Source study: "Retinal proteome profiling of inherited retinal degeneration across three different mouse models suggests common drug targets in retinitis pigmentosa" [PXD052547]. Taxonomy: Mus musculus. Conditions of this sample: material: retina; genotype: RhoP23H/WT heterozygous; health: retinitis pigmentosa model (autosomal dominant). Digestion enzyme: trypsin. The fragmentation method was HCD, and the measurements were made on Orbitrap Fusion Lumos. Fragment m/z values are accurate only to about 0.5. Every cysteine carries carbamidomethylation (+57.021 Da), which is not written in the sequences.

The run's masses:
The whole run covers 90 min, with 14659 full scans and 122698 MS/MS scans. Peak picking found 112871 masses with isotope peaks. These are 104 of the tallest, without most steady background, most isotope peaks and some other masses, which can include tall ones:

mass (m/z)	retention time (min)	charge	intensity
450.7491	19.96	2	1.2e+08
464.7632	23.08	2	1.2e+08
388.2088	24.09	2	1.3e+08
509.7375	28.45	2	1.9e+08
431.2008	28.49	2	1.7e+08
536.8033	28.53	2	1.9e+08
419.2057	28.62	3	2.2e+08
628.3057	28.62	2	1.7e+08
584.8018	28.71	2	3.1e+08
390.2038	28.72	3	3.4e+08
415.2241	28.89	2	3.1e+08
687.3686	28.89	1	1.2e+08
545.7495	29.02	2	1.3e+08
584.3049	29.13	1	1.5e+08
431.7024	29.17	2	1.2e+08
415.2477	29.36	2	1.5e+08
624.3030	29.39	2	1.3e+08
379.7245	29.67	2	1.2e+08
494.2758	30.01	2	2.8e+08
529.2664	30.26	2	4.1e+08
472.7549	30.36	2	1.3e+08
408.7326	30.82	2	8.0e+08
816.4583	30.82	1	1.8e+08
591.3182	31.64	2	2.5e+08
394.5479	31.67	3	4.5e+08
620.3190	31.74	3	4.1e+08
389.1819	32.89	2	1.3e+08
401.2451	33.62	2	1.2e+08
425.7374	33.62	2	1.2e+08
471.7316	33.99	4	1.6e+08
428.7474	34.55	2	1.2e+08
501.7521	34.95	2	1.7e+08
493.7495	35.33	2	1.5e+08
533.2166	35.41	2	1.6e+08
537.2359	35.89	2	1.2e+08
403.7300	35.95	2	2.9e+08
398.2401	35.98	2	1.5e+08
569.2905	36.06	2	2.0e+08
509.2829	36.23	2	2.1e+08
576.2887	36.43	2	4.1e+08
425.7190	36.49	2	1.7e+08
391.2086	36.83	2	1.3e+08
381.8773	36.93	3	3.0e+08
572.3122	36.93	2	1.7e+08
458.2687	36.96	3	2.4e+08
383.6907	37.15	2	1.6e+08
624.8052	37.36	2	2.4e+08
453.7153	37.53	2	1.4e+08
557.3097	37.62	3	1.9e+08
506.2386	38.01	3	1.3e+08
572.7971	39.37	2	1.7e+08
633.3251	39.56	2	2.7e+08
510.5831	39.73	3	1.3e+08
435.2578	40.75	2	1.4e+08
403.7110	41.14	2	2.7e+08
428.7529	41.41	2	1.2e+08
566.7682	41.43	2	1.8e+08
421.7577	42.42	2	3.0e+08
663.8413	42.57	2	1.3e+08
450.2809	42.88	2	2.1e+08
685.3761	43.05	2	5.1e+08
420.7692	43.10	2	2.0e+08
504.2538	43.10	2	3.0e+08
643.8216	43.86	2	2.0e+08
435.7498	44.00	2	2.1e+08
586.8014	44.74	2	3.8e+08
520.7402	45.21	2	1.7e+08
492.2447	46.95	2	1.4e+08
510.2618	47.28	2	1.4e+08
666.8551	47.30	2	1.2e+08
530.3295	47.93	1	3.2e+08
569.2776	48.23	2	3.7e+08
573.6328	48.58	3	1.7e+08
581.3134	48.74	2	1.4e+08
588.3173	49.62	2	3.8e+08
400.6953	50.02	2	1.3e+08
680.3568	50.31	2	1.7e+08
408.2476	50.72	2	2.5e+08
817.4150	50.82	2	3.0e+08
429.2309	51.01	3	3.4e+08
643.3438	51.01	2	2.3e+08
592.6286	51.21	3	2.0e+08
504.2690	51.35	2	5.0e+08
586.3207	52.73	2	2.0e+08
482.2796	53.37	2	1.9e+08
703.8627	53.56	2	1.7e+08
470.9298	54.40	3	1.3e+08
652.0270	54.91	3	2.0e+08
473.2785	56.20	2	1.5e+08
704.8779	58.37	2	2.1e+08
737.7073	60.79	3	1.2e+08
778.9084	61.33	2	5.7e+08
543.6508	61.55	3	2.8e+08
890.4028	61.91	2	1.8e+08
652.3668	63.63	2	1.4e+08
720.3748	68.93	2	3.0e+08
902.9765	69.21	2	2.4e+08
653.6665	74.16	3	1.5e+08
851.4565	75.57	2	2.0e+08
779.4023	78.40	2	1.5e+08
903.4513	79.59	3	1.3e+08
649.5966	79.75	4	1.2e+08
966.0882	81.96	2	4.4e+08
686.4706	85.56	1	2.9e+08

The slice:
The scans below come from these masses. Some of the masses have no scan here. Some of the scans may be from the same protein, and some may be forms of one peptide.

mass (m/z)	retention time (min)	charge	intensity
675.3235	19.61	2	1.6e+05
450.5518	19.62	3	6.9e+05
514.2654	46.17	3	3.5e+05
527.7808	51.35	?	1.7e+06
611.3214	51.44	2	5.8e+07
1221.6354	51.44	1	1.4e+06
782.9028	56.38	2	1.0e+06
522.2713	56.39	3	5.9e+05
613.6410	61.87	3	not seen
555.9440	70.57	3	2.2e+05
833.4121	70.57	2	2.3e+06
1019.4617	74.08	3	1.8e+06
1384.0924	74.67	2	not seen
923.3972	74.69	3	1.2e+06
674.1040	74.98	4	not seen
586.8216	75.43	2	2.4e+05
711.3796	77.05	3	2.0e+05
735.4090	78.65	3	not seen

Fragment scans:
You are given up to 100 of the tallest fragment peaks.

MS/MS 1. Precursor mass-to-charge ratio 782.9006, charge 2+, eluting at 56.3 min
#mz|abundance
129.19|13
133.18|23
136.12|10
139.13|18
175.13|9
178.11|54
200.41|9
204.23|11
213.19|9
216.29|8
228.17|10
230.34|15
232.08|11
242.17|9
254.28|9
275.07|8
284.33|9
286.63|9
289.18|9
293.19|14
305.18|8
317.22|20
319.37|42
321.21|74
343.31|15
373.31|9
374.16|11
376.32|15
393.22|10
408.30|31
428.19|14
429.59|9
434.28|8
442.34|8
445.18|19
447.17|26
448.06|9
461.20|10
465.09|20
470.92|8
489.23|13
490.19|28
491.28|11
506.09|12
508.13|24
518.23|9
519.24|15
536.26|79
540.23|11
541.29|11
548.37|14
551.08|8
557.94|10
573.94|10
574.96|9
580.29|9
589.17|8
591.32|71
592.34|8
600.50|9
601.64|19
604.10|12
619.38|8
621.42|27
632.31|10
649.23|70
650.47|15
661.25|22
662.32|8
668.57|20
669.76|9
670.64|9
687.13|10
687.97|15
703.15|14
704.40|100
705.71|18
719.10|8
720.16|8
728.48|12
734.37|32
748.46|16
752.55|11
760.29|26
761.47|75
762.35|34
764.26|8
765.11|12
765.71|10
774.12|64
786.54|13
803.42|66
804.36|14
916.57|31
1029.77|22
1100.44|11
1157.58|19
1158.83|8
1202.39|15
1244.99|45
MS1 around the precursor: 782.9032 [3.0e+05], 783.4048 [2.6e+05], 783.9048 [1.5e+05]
Candidates, best first:
#1 CCSGAIIVLTK[+43.0058]SGR (highly likely, 90%)
Protein: Pyruvate kinase PKM (Pkm, P52480)
What each peak is:
* 175.13 = y1
* 232.08 = y2
* 319.37 = y3
* 490.19 = y4
* 591.32 = y5
* 704.40 = y6
* 803.42 = y7
* 916.57 = y8
* 1029.77 = y9
* 551.08 = y10++
* 1157.58 = y11
* 1244.99 = y12
* 703.15 = y13++
* 321.21 = b2
* 408.30 = b3
* 465.09 = b4
* 536.26 = b5
* 649.23 = b6
* 447.17 = b4-H2O
* 518.23 = b5-H2O
* 133.18 = a1
* 293.19 = a2
* 508.13 = a5
* 774.12 = parent-H2O++
* 448.06 = b4-H2O isotope
* 491.28 = y4 isotope
* 592.34 = y5 isotope
* 804.36 = y7 isotope

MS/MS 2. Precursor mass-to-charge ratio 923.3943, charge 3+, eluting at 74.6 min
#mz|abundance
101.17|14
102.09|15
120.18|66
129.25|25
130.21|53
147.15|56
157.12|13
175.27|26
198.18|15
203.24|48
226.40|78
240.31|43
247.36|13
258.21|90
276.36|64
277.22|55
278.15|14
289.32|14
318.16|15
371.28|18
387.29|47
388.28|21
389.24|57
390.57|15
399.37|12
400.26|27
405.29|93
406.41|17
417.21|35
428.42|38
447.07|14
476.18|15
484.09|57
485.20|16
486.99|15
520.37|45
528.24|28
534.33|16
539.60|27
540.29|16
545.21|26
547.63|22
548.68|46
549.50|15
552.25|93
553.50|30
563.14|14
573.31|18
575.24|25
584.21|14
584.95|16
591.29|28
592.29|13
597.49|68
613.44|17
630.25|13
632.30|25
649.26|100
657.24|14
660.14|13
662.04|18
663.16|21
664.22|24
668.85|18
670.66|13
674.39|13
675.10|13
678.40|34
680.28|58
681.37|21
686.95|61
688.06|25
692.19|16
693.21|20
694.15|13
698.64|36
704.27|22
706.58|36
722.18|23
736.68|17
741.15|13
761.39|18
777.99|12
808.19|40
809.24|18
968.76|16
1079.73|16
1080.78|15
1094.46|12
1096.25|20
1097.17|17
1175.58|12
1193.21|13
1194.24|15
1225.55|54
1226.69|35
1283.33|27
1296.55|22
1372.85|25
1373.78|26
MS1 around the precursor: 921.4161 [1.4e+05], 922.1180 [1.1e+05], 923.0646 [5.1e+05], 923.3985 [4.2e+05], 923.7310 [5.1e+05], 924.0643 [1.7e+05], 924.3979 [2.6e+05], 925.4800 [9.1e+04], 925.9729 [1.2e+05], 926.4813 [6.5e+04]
Candidates, best first:
#1 TTPQYMEGMEQVFEQCQQFEEK selected as M+1 (more likely than not, 75%)
#2 TTPQYMEGMEQ[+0.9840]VFEQCQQFEEK (less likely, 10%)
#3 anything else (less likely, 15%)
Either deamidation, or the instrument picked a heavier isotope.
Protein: Protein kinase C and casein kinase substrate in neurons protein 1 (Pacsin1, Q61644)
What each peak is under the best match:
* 147.15 = y1
* 276.36 = y2
* 405.29 = y3
* 552.25 = y4
* 680.28 = y5
* 808.19 = y6
* 1225.55 = y9
* 613.44 = y9++
* 686.95 = y10++
* 736.68 = y11++
* 1283.33 = y20++
* 428.42 = b4
* 591.29 = b5
* 722.18 = b6
* 1296.55 = b11
* 649.26 = b11++
* 698.64 = b12++
* 534.33 = y4-H2O
* 573.31 = b5-H2O
* 704.27 = b6-H2O
* 203.24 = b2 or y3++
* 120.18 = immonium F
* 406.41 = y3 isotope
* 592.29 = b5 isotope
* 681.37 = y5 isotope
* 809.24 = y6 isotope
* 1226.69 = y9 isotope

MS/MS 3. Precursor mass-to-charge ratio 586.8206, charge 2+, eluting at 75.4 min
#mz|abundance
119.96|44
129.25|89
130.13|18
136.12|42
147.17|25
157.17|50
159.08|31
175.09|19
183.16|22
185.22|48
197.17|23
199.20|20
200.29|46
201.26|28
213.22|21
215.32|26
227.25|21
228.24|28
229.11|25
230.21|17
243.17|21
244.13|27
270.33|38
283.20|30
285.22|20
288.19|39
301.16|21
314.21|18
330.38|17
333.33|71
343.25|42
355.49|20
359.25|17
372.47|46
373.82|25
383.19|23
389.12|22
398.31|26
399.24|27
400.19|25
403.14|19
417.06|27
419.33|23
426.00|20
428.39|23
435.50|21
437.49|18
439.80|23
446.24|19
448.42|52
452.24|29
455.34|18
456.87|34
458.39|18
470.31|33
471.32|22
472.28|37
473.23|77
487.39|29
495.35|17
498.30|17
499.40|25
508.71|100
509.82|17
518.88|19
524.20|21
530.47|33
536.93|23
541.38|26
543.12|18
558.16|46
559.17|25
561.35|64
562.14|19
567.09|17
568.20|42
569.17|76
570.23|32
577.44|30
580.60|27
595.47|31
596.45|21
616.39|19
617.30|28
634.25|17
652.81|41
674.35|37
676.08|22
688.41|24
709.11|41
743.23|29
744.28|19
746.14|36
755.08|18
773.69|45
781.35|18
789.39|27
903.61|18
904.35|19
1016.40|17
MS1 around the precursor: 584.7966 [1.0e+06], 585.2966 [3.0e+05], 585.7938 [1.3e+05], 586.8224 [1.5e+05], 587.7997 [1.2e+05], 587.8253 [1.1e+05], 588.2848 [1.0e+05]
Candidates, best first:
#1 GVINDILDWK (almost certain, 99%)
Protein: Acetyl-CoA carboxylase 1 (Acaca, Q5SWU9)
What each peak is:
* 147.17 = y1
* 333.33 = y2
* 448.42 = y3
* 561.35 = y4
* 674.35 = y5
* 789.39 = y6
* 903.61 = y7
* 157.17 = b2
* 270.33 = b3
* 499.40 = b5
* 129.25 = a2 or y1-H2O
* 159.08 = immonium W

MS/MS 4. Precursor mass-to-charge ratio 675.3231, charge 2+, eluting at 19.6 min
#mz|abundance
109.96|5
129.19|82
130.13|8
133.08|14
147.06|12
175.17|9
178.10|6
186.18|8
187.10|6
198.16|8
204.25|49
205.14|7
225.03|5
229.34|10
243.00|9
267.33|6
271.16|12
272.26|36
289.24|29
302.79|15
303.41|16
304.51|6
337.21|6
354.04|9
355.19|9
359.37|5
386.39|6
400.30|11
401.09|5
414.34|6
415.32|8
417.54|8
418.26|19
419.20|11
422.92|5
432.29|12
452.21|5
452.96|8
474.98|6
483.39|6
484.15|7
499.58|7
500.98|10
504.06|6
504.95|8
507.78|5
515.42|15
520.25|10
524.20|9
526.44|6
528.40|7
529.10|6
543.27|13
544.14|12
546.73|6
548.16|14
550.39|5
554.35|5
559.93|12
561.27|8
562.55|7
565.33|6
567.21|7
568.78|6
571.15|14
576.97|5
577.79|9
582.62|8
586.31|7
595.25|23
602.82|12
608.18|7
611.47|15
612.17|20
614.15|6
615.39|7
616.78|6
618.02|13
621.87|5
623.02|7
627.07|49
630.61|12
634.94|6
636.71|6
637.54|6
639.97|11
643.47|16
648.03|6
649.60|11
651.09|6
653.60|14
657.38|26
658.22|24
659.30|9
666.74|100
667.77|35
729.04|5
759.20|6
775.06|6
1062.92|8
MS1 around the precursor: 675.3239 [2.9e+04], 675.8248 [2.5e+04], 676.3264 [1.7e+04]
Candidates, best first:
#1 CKEEENKEVGK (almost certain, 99%)
Protein: High mobility group nucleosome-binding domain-containing protein 5 (Hmgn5, Q9JL35)
What each peak is:
* 147.06 = y1
* 204.25 = y2
* 303.41 = y3
* 432.29 = y4
* 289.24 = b2
* 418.26 = b3
* 129.19 = y1-H2O
* 186.18 = y2-H2O
* 414.34 = y4-H2O
* 415.32 = y4-NH3
* 271.16 = b2-H2O
* 272.26 = b2-NH3
* 400.30 = b3-H2O
* 133.08 = a1
* 666.74 = parent-H2O++

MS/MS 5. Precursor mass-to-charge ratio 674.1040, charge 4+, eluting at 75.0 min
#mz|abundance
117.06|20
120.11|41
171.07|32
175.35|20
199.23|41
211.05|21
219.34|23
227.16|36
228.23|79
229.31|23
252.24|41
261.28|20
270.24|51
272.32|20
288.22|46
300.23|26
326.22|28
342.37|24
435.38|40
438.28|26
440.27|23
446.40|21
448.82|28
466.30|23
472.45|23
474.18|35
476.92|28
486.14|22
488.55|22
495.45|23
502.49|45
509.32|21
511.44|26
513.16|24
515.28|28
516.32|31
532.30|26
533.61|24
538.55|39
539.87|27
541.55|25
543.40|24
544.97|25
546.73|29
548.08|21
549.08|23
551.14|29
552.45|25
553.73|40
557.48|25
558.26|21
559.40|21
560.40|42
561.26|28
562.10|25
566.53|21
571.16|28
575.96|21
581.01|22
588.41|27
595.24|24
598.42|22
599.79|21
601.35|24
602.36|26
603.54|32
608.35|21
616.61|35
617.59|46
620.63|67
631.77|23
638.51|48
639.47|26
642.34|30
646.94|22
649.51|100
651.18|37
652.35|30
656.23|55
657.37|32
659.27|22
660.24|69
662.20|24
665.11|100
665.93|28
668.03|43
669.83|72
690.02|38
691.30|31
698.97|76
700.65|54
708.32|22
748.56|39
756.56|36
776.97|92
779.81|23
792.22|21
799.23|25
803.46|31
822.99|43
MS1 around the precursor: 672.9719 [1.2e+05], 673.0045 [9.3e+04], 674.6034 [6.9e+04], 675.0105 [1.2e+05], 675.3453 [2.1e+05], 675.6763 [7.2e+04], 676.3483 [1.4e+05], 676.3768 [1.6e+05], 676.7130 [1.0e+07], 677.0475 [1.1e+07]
Candidates, best first:
#1 VQAERPDTMLGVVCGALHVADVSLR (highly likely, 85%)
#2 anything else (less likely, 15%)
Protein: Acetyl-CoA carboxylase 1 (Acaca, Q5SWU9)
What each peak is:
* 288.22 = y2
* 474.18 = y4
* 660.24 = y6
* 748.56 = y14++
* 776.97 = y15++
* 822.99 = y23+++
* 228.23 = b2
* 270.24 = y2-H2O
* 599.79 = b11++ or y17+++
* 649.51 = y12++ or b12++
* 698.97 = y13++ or b13++
* 669.83 = parent-H2O++++

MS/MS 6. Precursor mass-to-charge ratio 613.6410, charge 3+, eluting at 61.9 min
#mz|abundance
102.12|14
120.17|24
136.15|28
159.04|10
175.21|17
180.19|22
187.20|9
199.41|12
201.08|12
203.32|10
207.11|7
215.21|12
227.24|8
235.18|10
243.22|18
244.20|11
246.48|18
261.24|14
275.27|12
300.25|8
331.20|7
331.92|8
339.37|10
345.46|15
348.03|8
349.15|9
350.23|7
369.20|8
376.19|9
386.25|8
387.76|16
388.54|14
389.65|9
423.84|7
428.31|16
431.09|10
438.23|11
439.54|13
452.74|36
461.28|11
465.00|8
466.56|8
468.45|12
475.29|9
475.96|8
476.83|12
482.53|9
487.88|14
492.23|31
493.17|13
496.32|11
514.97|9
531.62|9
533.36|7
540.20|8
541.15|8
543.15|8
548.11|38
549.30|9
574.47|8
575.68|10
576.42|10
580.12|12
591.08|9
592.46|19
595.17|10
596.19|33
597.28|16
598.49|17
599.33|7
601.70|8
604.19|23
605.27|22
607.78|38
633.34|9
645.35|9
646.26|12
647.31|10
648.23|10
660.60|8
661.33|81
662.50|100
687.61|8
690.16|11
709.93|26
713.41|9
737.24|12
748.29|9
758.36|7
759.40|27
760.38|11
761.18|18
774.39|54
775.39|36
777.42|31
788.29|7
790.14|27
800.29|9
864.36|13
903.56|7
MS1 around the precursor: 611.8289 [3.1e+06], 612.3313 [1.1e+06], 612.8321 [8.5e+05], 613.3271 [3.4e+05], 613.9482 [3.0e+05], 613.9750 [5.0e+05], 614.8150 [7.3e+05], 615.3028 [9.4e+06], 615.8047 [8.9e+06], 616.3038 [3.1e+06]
Candidates, best first:
#1 RFDEILEASDGIM[+15.9949]VAR selected as M+1 (highly likely, 90%)
Protein: Pyruvate kinase PKM (Pkm, P52480)
What each peak is:
* 175.21 = y1
* 492.23 = y4
* 662.50 = y6
* 777.42 = y7
* 864.36 = y8
* 468.45 = y9++
* 548.11 = b4
* 661.33 = b5
* 331.20 = b5++
* 774.39 = b6
* 387.76 = b6++
* 903.56 = b7
* 487.88 = b8++
* 423.84 = y8-H2O++
* 120.17 = immonium F
* 493.17 = y4 isotope
* 549.30 = b4 isotope

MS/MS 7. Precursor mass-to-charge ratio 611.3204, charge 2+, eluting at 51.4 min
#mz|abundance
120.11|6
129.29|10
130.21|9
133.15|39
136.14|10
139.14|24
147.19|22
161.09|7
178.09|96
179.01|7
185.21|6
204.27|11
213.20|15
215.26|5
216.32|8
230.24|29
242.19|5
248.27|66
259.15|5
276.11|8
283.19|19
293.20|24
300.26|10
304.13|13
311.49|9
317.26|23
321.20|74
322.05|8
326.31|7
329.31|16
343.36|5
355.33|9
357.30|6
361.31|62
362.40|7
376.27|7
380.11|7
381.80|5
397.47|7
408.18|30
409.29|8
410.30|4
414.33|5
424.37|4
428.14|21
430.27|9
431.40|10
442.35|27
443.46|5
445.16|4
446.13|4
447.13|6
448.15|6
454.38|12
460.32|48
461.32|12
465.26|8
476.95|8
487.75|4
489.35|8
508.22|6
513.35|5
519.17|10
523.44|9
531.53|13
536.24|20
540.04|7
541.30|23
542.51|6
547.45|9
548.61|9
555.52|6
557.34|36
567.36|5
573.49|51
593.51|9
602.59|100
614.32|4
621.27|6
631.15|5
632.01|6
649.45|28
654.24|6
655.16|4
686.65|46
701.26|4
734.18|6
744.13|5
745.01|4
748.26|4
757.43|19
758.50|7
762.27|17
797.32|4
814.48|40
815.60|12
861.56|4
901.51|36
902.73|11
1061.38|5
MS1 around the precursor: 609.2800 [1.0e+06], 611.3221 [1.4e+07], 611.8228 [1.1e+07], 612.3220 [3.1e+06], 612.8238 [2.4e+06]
Relative to scan 1, this peptide measures about 343.16 Da lighter. Recurring here: scan 1's b2, b3, b4, b5 and b6. Shifted by that mass: that scan's y4 to 147.19 (y1 here), y5 to 248.27 (y2 here), y6 to 361.31 (y3 here), y7 to 460.32 (y4 here), y8 to 573.49 (y5 here).
Candidates, best first:
#1 CCSGAIIVLTK (almost certain, 99%)
Protein: Pyruvate kinase PKM (Pkm, P52480)
What each peak is:
* 147.19 = y1
* 248.27 = y2
* 361.31 = y3
* 460.32 = y4
* 573.49 = y5
* 686.65 = y6
* 757.43 = y7
* 814.48 = y8
* 901.51 = y9
* 531.53 = y10++
* 321.20 = b2
* 408.18 = b3
* 465.26 = b4
* 536.24 = b5
* 649.45 = b6
* 762.27 = b7
* 861.56 = b8
* 129.29 = y1-H2O
* 230.24 = y2-H2O
* 343.36 = y3-H2O
* 555.52 = y5-H2O
* 447.13 = b4-H2O
* 133.15 = a1
* 293.20 = a2
* 380.11 = a3
* 442.35 = y4-H2O or y9-H2O++
* 602.59 = parent-H2O++
* 362.40 = y3 isotope
* 409.29 = b3 isotope
* 461.32 = y4 isotope
* 758.50 = y7 isotope
* 815.60 = y8 isotope

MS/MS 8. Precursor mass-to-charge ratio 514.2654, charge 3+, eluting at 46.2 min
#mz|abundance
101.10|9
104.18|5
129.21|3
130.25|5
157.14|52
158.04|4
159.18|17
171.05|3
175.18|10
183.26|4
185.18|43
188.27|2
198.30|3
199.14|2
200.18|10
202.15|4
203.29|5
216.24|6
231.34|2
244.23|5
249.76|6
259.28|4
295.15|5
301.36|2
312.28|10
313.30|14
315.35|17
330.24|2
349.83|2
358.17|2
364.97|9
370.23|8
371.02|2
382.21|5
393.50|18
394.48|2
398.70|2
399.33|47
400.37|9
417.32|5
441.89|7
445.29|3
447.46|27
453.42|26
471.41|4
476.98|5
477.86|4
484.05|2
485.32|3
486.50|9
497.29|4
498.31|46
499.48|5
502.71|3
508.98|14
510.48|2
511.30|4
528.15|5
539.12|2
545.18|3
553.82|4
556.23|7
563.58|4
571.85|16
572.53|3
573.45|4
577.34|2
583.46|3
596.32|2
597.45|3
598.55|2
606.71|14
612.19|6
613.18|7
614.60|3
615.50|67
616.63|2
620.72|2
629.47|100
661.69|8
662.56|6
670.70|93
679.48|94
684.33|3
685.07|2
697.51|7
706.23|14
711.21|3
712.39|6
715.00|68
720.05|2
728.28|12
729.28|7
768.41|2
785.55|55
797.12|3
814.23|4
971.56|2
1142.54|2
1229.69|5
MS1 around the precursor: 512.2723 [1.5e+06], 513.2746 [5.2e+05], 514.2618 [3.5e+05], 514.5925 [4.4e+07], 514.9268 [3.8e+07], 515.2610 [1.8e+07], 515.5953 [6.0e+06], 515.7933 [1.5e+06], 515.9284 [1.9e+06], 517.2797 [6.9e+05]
Candidates, best first:
#1 EAVQGMVAKGTTGYK selected as M+1 (about even, 45%)
#2 anything else (about even, 55%)
Protein: Voltage-dependent calcium channel subunit alpha-2/delta-2 (Cacna2d2, Q6PHS9), if the peptide is right
What each peak is:
* 670.70 = y13++
* 447.46 = y13+++
* 706.23 = y14++
* 101.10 = b2++
* 485.32 = b5
* 393.50 = b8++
* 971.56 = b10
* 486.50 = b10++
* 615.50 = b13++
* 606.71 = b13-H2O++
* 661.69 = y13-H2O++ or y13-NH3++
* 104.18 = immonium M

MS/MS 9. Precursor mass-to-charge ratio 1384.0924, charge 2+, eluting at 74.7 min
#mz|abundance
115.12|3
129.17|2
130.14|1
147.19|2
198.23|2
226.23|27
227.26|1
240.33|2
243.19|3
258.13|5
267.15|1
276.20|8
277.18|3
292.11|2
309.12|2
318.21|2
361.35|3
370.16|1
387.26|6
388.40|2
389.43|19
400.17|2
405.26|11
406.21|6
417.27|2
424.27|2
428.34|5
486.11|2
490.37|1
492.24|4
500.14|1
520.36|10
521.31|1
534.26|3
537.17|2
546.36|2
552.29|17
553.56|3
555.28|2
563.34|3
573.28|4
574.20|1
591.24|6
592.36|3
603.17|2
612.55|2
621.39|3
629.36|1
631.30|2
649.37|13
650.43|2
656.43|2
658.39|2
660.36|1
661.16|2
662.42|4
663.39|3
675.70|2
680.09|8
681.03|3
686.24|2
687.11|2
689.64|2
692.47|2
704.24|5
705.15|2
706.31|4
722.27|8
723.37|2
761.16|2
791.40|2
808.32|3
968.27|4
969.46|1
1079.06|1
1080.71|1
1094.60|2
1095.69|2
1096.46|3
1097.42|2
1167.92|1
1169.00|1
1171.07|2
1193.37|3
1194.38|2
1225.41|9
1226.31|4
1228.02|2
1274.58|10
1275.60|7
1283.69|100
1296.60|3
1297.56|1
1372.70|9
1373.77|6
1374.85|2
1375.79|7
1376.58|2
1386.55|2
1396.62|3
Candidates, best first:
#1 TTPQYMEGMEQVFEQCQQFEEK (almost certain, 99%)
Protein: Protein kinase C and casein kinase substrate in neurons protein 1 (Pacsin1, Q61644)
What each peak is:
* 147.19 = y1
* 276.20 = y2
* 405.26 = y3
* 552.29 = y4
* 808.32 = y6
* 968.27 = y7
* 1096.46 = y8
* 1225.41 = y9
* 1372.70 = y10
* 428.34 = b4
* 591.24 = b5
* 722.27 = b6
* 1296.60 = b11
* 258.13 = y2-H2O
* 387.26 = y3-H2O
* 534.26 = y4-H2O
* 662.42 = y5-H2O
* 573.28 = b5-H2O
* 704.24 = b6-H2O
* 563.34 = a5
* 388.40 = y3-H2O isotope
* 592.36 = b5 isotope
* 723.37 = b6 isotope
* 969.46 = y7 isotope
* 1097.42 = y8 isotope
* 1226.31 = y9 isotope
* 1297.56 = b11 isotope
* 1373.77 = y10 isotope

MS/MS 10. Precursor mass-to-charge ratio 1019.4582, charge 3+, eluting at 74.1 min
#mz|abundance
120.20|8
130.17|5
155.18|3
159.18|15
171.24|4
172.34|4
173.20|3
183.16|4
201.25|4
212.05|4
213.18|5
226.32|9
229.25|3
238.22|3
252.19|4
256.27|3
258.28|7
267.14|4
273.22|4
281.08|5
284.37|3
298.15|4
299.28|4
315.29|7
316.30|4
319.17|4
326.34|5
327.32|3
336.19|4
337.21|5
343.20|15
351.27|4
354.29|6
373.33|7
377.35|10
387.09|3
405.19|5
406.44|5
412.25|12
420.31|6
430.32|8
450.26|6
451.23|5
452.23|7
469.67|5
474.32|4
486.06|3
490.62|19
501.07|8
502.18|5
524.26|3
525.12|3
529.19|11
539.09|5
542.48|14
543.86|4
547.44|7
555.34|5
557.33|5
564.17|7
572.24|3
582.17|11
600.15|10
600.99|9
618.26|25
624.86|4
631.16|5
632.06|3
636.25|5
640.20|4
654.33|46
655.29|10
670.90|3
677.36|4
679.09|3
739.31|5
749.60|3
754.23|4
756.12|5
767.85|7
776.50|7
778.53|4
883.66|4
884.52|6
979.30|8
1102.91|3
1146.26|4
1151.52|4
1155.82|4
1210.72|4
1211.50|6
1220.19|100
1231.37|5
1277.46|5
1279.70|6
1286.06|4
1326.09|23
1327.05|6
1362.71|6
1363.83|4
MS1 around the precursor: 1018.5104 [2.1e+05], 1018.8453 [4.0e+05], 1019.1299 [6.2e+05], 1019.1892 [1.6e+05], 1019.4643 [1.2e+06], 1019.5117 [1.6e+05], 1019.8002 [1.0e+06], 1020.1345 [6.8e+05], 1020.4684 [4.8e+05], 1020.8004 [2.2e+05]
Candidates, best first:
#1 STSGPGMPMNWPQ[+0.9840]FEEWNPDLPHTTAK (about even, 50%)
#2 STSGPGMPMN[+0.9840]WPQFEEWNPDLPHTTAK (about even, 40%)
The doubt is over which residue is modified.
Protein: Protein kinase C and casein kinase substrate in neurons protein 1 (Pacsin1, Q61644)
What each peak is under the best match:
* 319.17 = y3
* 420.31 = y4
* 557.33 = y5
* 654.33 = y6
* 490.62 = y9++
* 1279.70 = y11
* 1220.19 = y20++
* 1362.71 = y23++
* 430.32 = b5
* 618.26 = b7
* 412.25 = b5-H2O
* 600.15 = b7-H2O
* 120.20 = immonium F
* 159.18 = immonium W
* 655.29 = y6 isotope

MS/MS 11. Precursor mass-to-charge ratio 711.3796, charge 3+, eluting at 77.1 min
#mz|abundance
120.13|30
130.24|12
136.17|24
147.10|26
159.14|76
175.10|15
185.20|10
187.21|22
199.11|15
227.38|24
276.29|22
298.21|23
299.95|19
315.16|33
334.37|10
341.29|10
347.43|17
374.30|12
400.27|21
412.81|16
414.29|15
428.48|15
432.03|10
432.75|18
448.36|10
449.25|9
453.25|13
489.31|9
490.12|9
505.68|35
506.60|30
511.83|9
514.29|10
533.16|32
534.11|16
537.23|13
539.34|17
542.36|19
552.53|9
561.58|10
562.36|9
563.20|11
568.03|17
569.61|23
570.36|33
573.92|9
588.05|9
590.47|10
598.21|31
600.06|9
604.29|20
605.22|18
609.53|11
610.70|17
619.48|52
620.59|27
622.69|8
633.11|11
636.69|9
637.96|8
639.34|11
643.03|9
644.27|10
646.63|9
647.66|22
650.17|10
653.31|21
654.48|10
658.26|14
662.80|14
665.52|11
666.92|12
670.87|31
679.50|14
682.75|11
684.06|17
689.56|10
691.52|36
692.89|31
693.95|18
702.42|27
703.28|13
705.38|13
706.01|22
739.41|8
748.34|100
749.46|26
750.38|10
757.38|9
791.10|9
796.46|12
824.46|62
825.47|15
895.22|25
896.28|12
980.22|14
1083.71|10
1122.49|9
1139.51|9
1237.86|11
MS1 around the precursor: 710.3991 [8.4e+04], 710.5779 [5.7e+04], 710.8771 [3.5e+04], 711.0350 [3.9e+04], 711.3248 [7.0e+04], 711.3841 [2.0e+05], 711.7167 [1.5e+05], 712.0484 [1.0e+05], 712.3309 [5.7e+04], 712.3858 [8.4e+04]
Candidates, best first:
#1 RQDPTLLWQVFGSATGVTR (almost certain, 99%)
Protein: Voltage-dependent calcium channel subunit alpha-2/delta-2 (Cacna2d2, Q6PHS9)
What each peak is:
* 175.10 = y1
* 276.29 = y2
* 432.03 = y4
* 533.16 = y5
* 604.29 = y6
* 691.52 = y7
* 748.34 = y8
* 448.36 = y9++
* 1122.49 = y11
* 400.27 = b3
* 598.21 = b5
* 824.46 = b7
* 412.81 = b7++
* 505.68 = b8++
* 619.48 = b10++
* 692.89 = b11++
* 120.13 = immonium F
* 159.14 = immonium W
* 749.46 = y8 isotope
* 825.47 = b7 isotope

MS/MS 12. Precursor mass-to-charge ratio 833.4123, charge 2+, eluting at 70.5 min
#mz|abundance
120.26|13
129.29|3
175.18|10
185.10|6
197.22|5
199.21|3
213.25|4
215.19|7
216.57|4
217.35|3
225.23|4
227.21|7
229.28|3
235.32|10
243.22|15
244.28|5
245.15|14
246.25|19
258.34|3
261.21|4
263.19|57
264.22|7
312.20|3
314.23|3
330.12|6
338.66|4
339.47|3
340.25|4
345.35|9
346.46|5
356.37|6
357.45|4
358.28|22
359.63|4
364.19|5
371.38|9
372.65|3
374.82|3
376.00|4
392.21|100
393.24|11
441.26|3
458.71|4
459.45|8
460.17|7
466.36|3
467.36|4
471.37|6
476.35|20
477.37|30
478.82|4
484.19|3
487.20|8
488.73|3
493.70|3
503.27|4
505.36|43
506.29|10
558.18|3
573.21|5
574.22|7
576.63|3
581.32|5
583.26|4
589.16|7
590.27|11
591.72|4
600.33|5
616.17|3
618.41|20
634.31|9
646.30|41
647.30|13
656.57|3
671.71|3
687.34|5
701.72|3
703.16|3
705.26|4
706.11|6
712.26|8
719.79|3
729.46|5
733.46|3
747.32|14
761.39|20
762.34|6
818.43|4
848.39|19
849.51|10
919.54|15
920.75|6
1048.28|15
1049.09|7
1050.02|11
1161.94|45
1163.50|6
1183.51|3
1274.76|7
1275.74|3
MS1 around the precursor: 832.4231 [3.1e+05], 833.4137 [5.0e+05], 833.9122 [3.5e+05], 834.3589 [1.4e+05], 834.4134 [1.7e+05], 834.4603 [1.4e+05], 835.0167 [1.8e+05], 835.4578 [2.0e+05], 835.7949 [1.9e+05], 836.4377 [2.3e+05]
Candidates, best first:
#1 FDEILEASDGIMVAR (almost certain, 99%)
Protein: Pyruvate kinase PKM (Pkm, P52480)
What each peak is:
* 175.18 = y1
* 246.25 = y2
* 345.35 = y3
* 476.35 = y4
* 646.30 = y6
* 761.39 = y7
* 848.39 = y8
* 919.54 = y9
* 1161.94 = y11
* 1274.76 = y12
* 263.19 = b2
* 392.21 = b3
* 505.36 = b4
* 618.41 = b5
* 747.32 = b6
* 818.43 = b7
* 229.28 = y2-NH3
* 459.45 = y4-NH3
* 245.15 = b2-H2O
* 487.20 = b4-H2O
* 600.33 = b5-H2O
* 729.46 = b6-H2O
* 235.32 = a2
* 364.19 = a3
* 477.37 = a4
* 590.27 = a5
* 393.24 = b3 isotope
* 506.29 = b4 isotope
* 647.30 = y6 isotope
* 762.34 = y7 isotope
* 849.51 = y8 isotope
* 1275.74 = y12 isotope

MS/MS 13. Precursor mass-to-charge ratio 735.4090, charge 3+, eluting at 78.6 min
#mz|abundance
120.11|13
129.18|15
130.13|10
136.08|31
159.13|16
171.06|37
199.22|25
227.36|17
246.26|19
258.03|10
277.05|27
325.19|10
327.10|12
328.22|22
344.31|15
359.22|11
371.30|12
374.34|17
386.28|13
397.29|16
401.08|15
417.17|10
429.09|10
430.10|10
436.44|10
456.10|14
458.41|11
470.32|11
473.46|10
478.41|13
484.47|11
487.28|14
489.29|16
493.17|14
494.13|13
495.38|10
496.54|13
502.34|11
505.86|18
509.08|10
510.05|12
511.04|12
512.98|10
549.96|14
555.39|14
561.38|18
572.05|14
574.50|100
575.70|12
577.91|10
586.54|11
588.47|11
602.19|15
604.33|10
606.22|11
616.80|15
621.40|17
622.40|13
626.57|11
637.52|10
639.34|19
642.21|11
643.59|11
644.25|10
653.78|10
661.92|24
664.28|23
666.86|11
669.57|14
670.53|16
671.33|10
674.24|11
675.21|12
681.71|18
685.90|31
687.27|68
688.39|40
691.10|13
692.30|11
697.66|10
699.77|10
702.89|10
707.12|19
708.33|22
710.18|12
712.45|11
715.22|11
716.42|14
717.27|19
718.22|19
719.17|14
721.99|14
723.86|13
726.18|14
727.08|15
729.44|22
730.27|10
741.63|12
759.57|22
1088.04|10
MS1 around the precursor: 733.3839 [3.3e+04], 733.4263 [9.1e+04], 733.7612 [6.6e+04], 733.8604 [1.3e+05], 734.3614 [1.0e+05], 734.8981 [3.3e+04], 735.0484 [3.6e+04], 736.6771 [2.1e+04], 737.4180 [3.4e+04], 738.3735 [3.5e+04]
Candidates, best first:
#1 VVEVGSK[+43.0058]IYVDDGLISLQVK (highly likely, 85%)
#2 anything else (less likely, 15%)
Protein: Pyruvate kinase PKM (Pkm, P52480)
What each peak is:
* 246.26 = y2
* 374.34 = y3
* 574.50 = y5
* 199.22 = b2
* 328.22 = b3
* 510.05 = b9++
* 702.89 = b13++
* 759.57 = b14++
* 129.18 = y1-H2O
* 470.32 = y4-NH3
* 670.53 = y6-NH3
* 171.06 = a2
* 136.08 = immonium Y
* 575.70 = y5 isotope

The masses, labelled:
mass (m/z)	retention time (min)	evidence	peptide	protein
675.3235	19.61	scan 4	CKEEENKEVGK	Hmgn5
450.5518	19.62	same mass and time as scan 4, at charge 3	CKEEENKEVGK	Hmgn5
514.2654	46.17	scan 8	EAVQGMVAKGTTGYK selected as M+1 (only a guess)	Cacna2d2, if the peptide is right
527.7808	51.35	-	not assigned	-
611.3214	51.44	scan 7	CCSGAIIVLTK	Pkm
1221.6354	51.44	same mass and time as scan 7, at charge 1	CCSGAIIVLTK	Pkm
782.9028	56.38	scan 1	CCSGAIIVLTK[+43.0058]SGR	Pkm
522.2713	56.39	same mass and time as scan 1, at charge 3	CCSGAIIVLTK[+43.0058]SGR	Pkm
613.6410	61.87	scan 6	RFDEILEASDGIM[+15.9949]VAR selected as M+1	Pkm
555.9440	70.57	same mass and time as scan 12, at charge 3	FDEILEASDGIMVAR	Pkm
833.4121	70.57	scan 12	FDEILEASDGIMVAR	Pkm
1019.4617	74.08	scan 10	STSGPGMPMNWPQ[+0.9840]FEEWNPDLPHTTAK (site uncertain)	Pacsin1
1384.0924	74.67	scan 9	TTPQYMEGMEQVFEQCQQFEEK	Pacsin1
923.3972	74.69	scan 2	TTPQYMEGMEQVFEQCQQFEEK selected as M+1 (uncertain)	Pacsin1
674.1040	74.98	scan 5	VQAERPDTMLGVVCGALHVADVSLR	Acaca
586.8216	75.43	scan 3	GVINDILDWK	Acaca
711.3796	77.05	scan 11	RQDPTLLWQVFGSATGVTR	Cacna2d2
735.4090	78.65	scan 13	VVEVGSK[+43.0058]IYVDDGLISLQVK	Pkm

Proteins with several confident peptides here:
- Scans 1, 6, 7, 12 and 13: 5 peptides of Pyruvate kinase PKM (Pkm, P52480). These scans cover residues 167-186, 279-294 and 423-436 of its 531 residues.
- Scans 2, 9 and 10: 2 peptides of Protein kinase C and casein kinase substrate in neurons protein 1 (Pacsin1, Q61644). These scans cover residues 216-237 and 286-312 of its 441 residues.
- Scans 3 and 5: 2 peptides of Acetyl-CoA carboxylase 1 (Acaca, Q5SWU9). These scans cover residues 620-644 and 2199-2208 of its 2345 residues.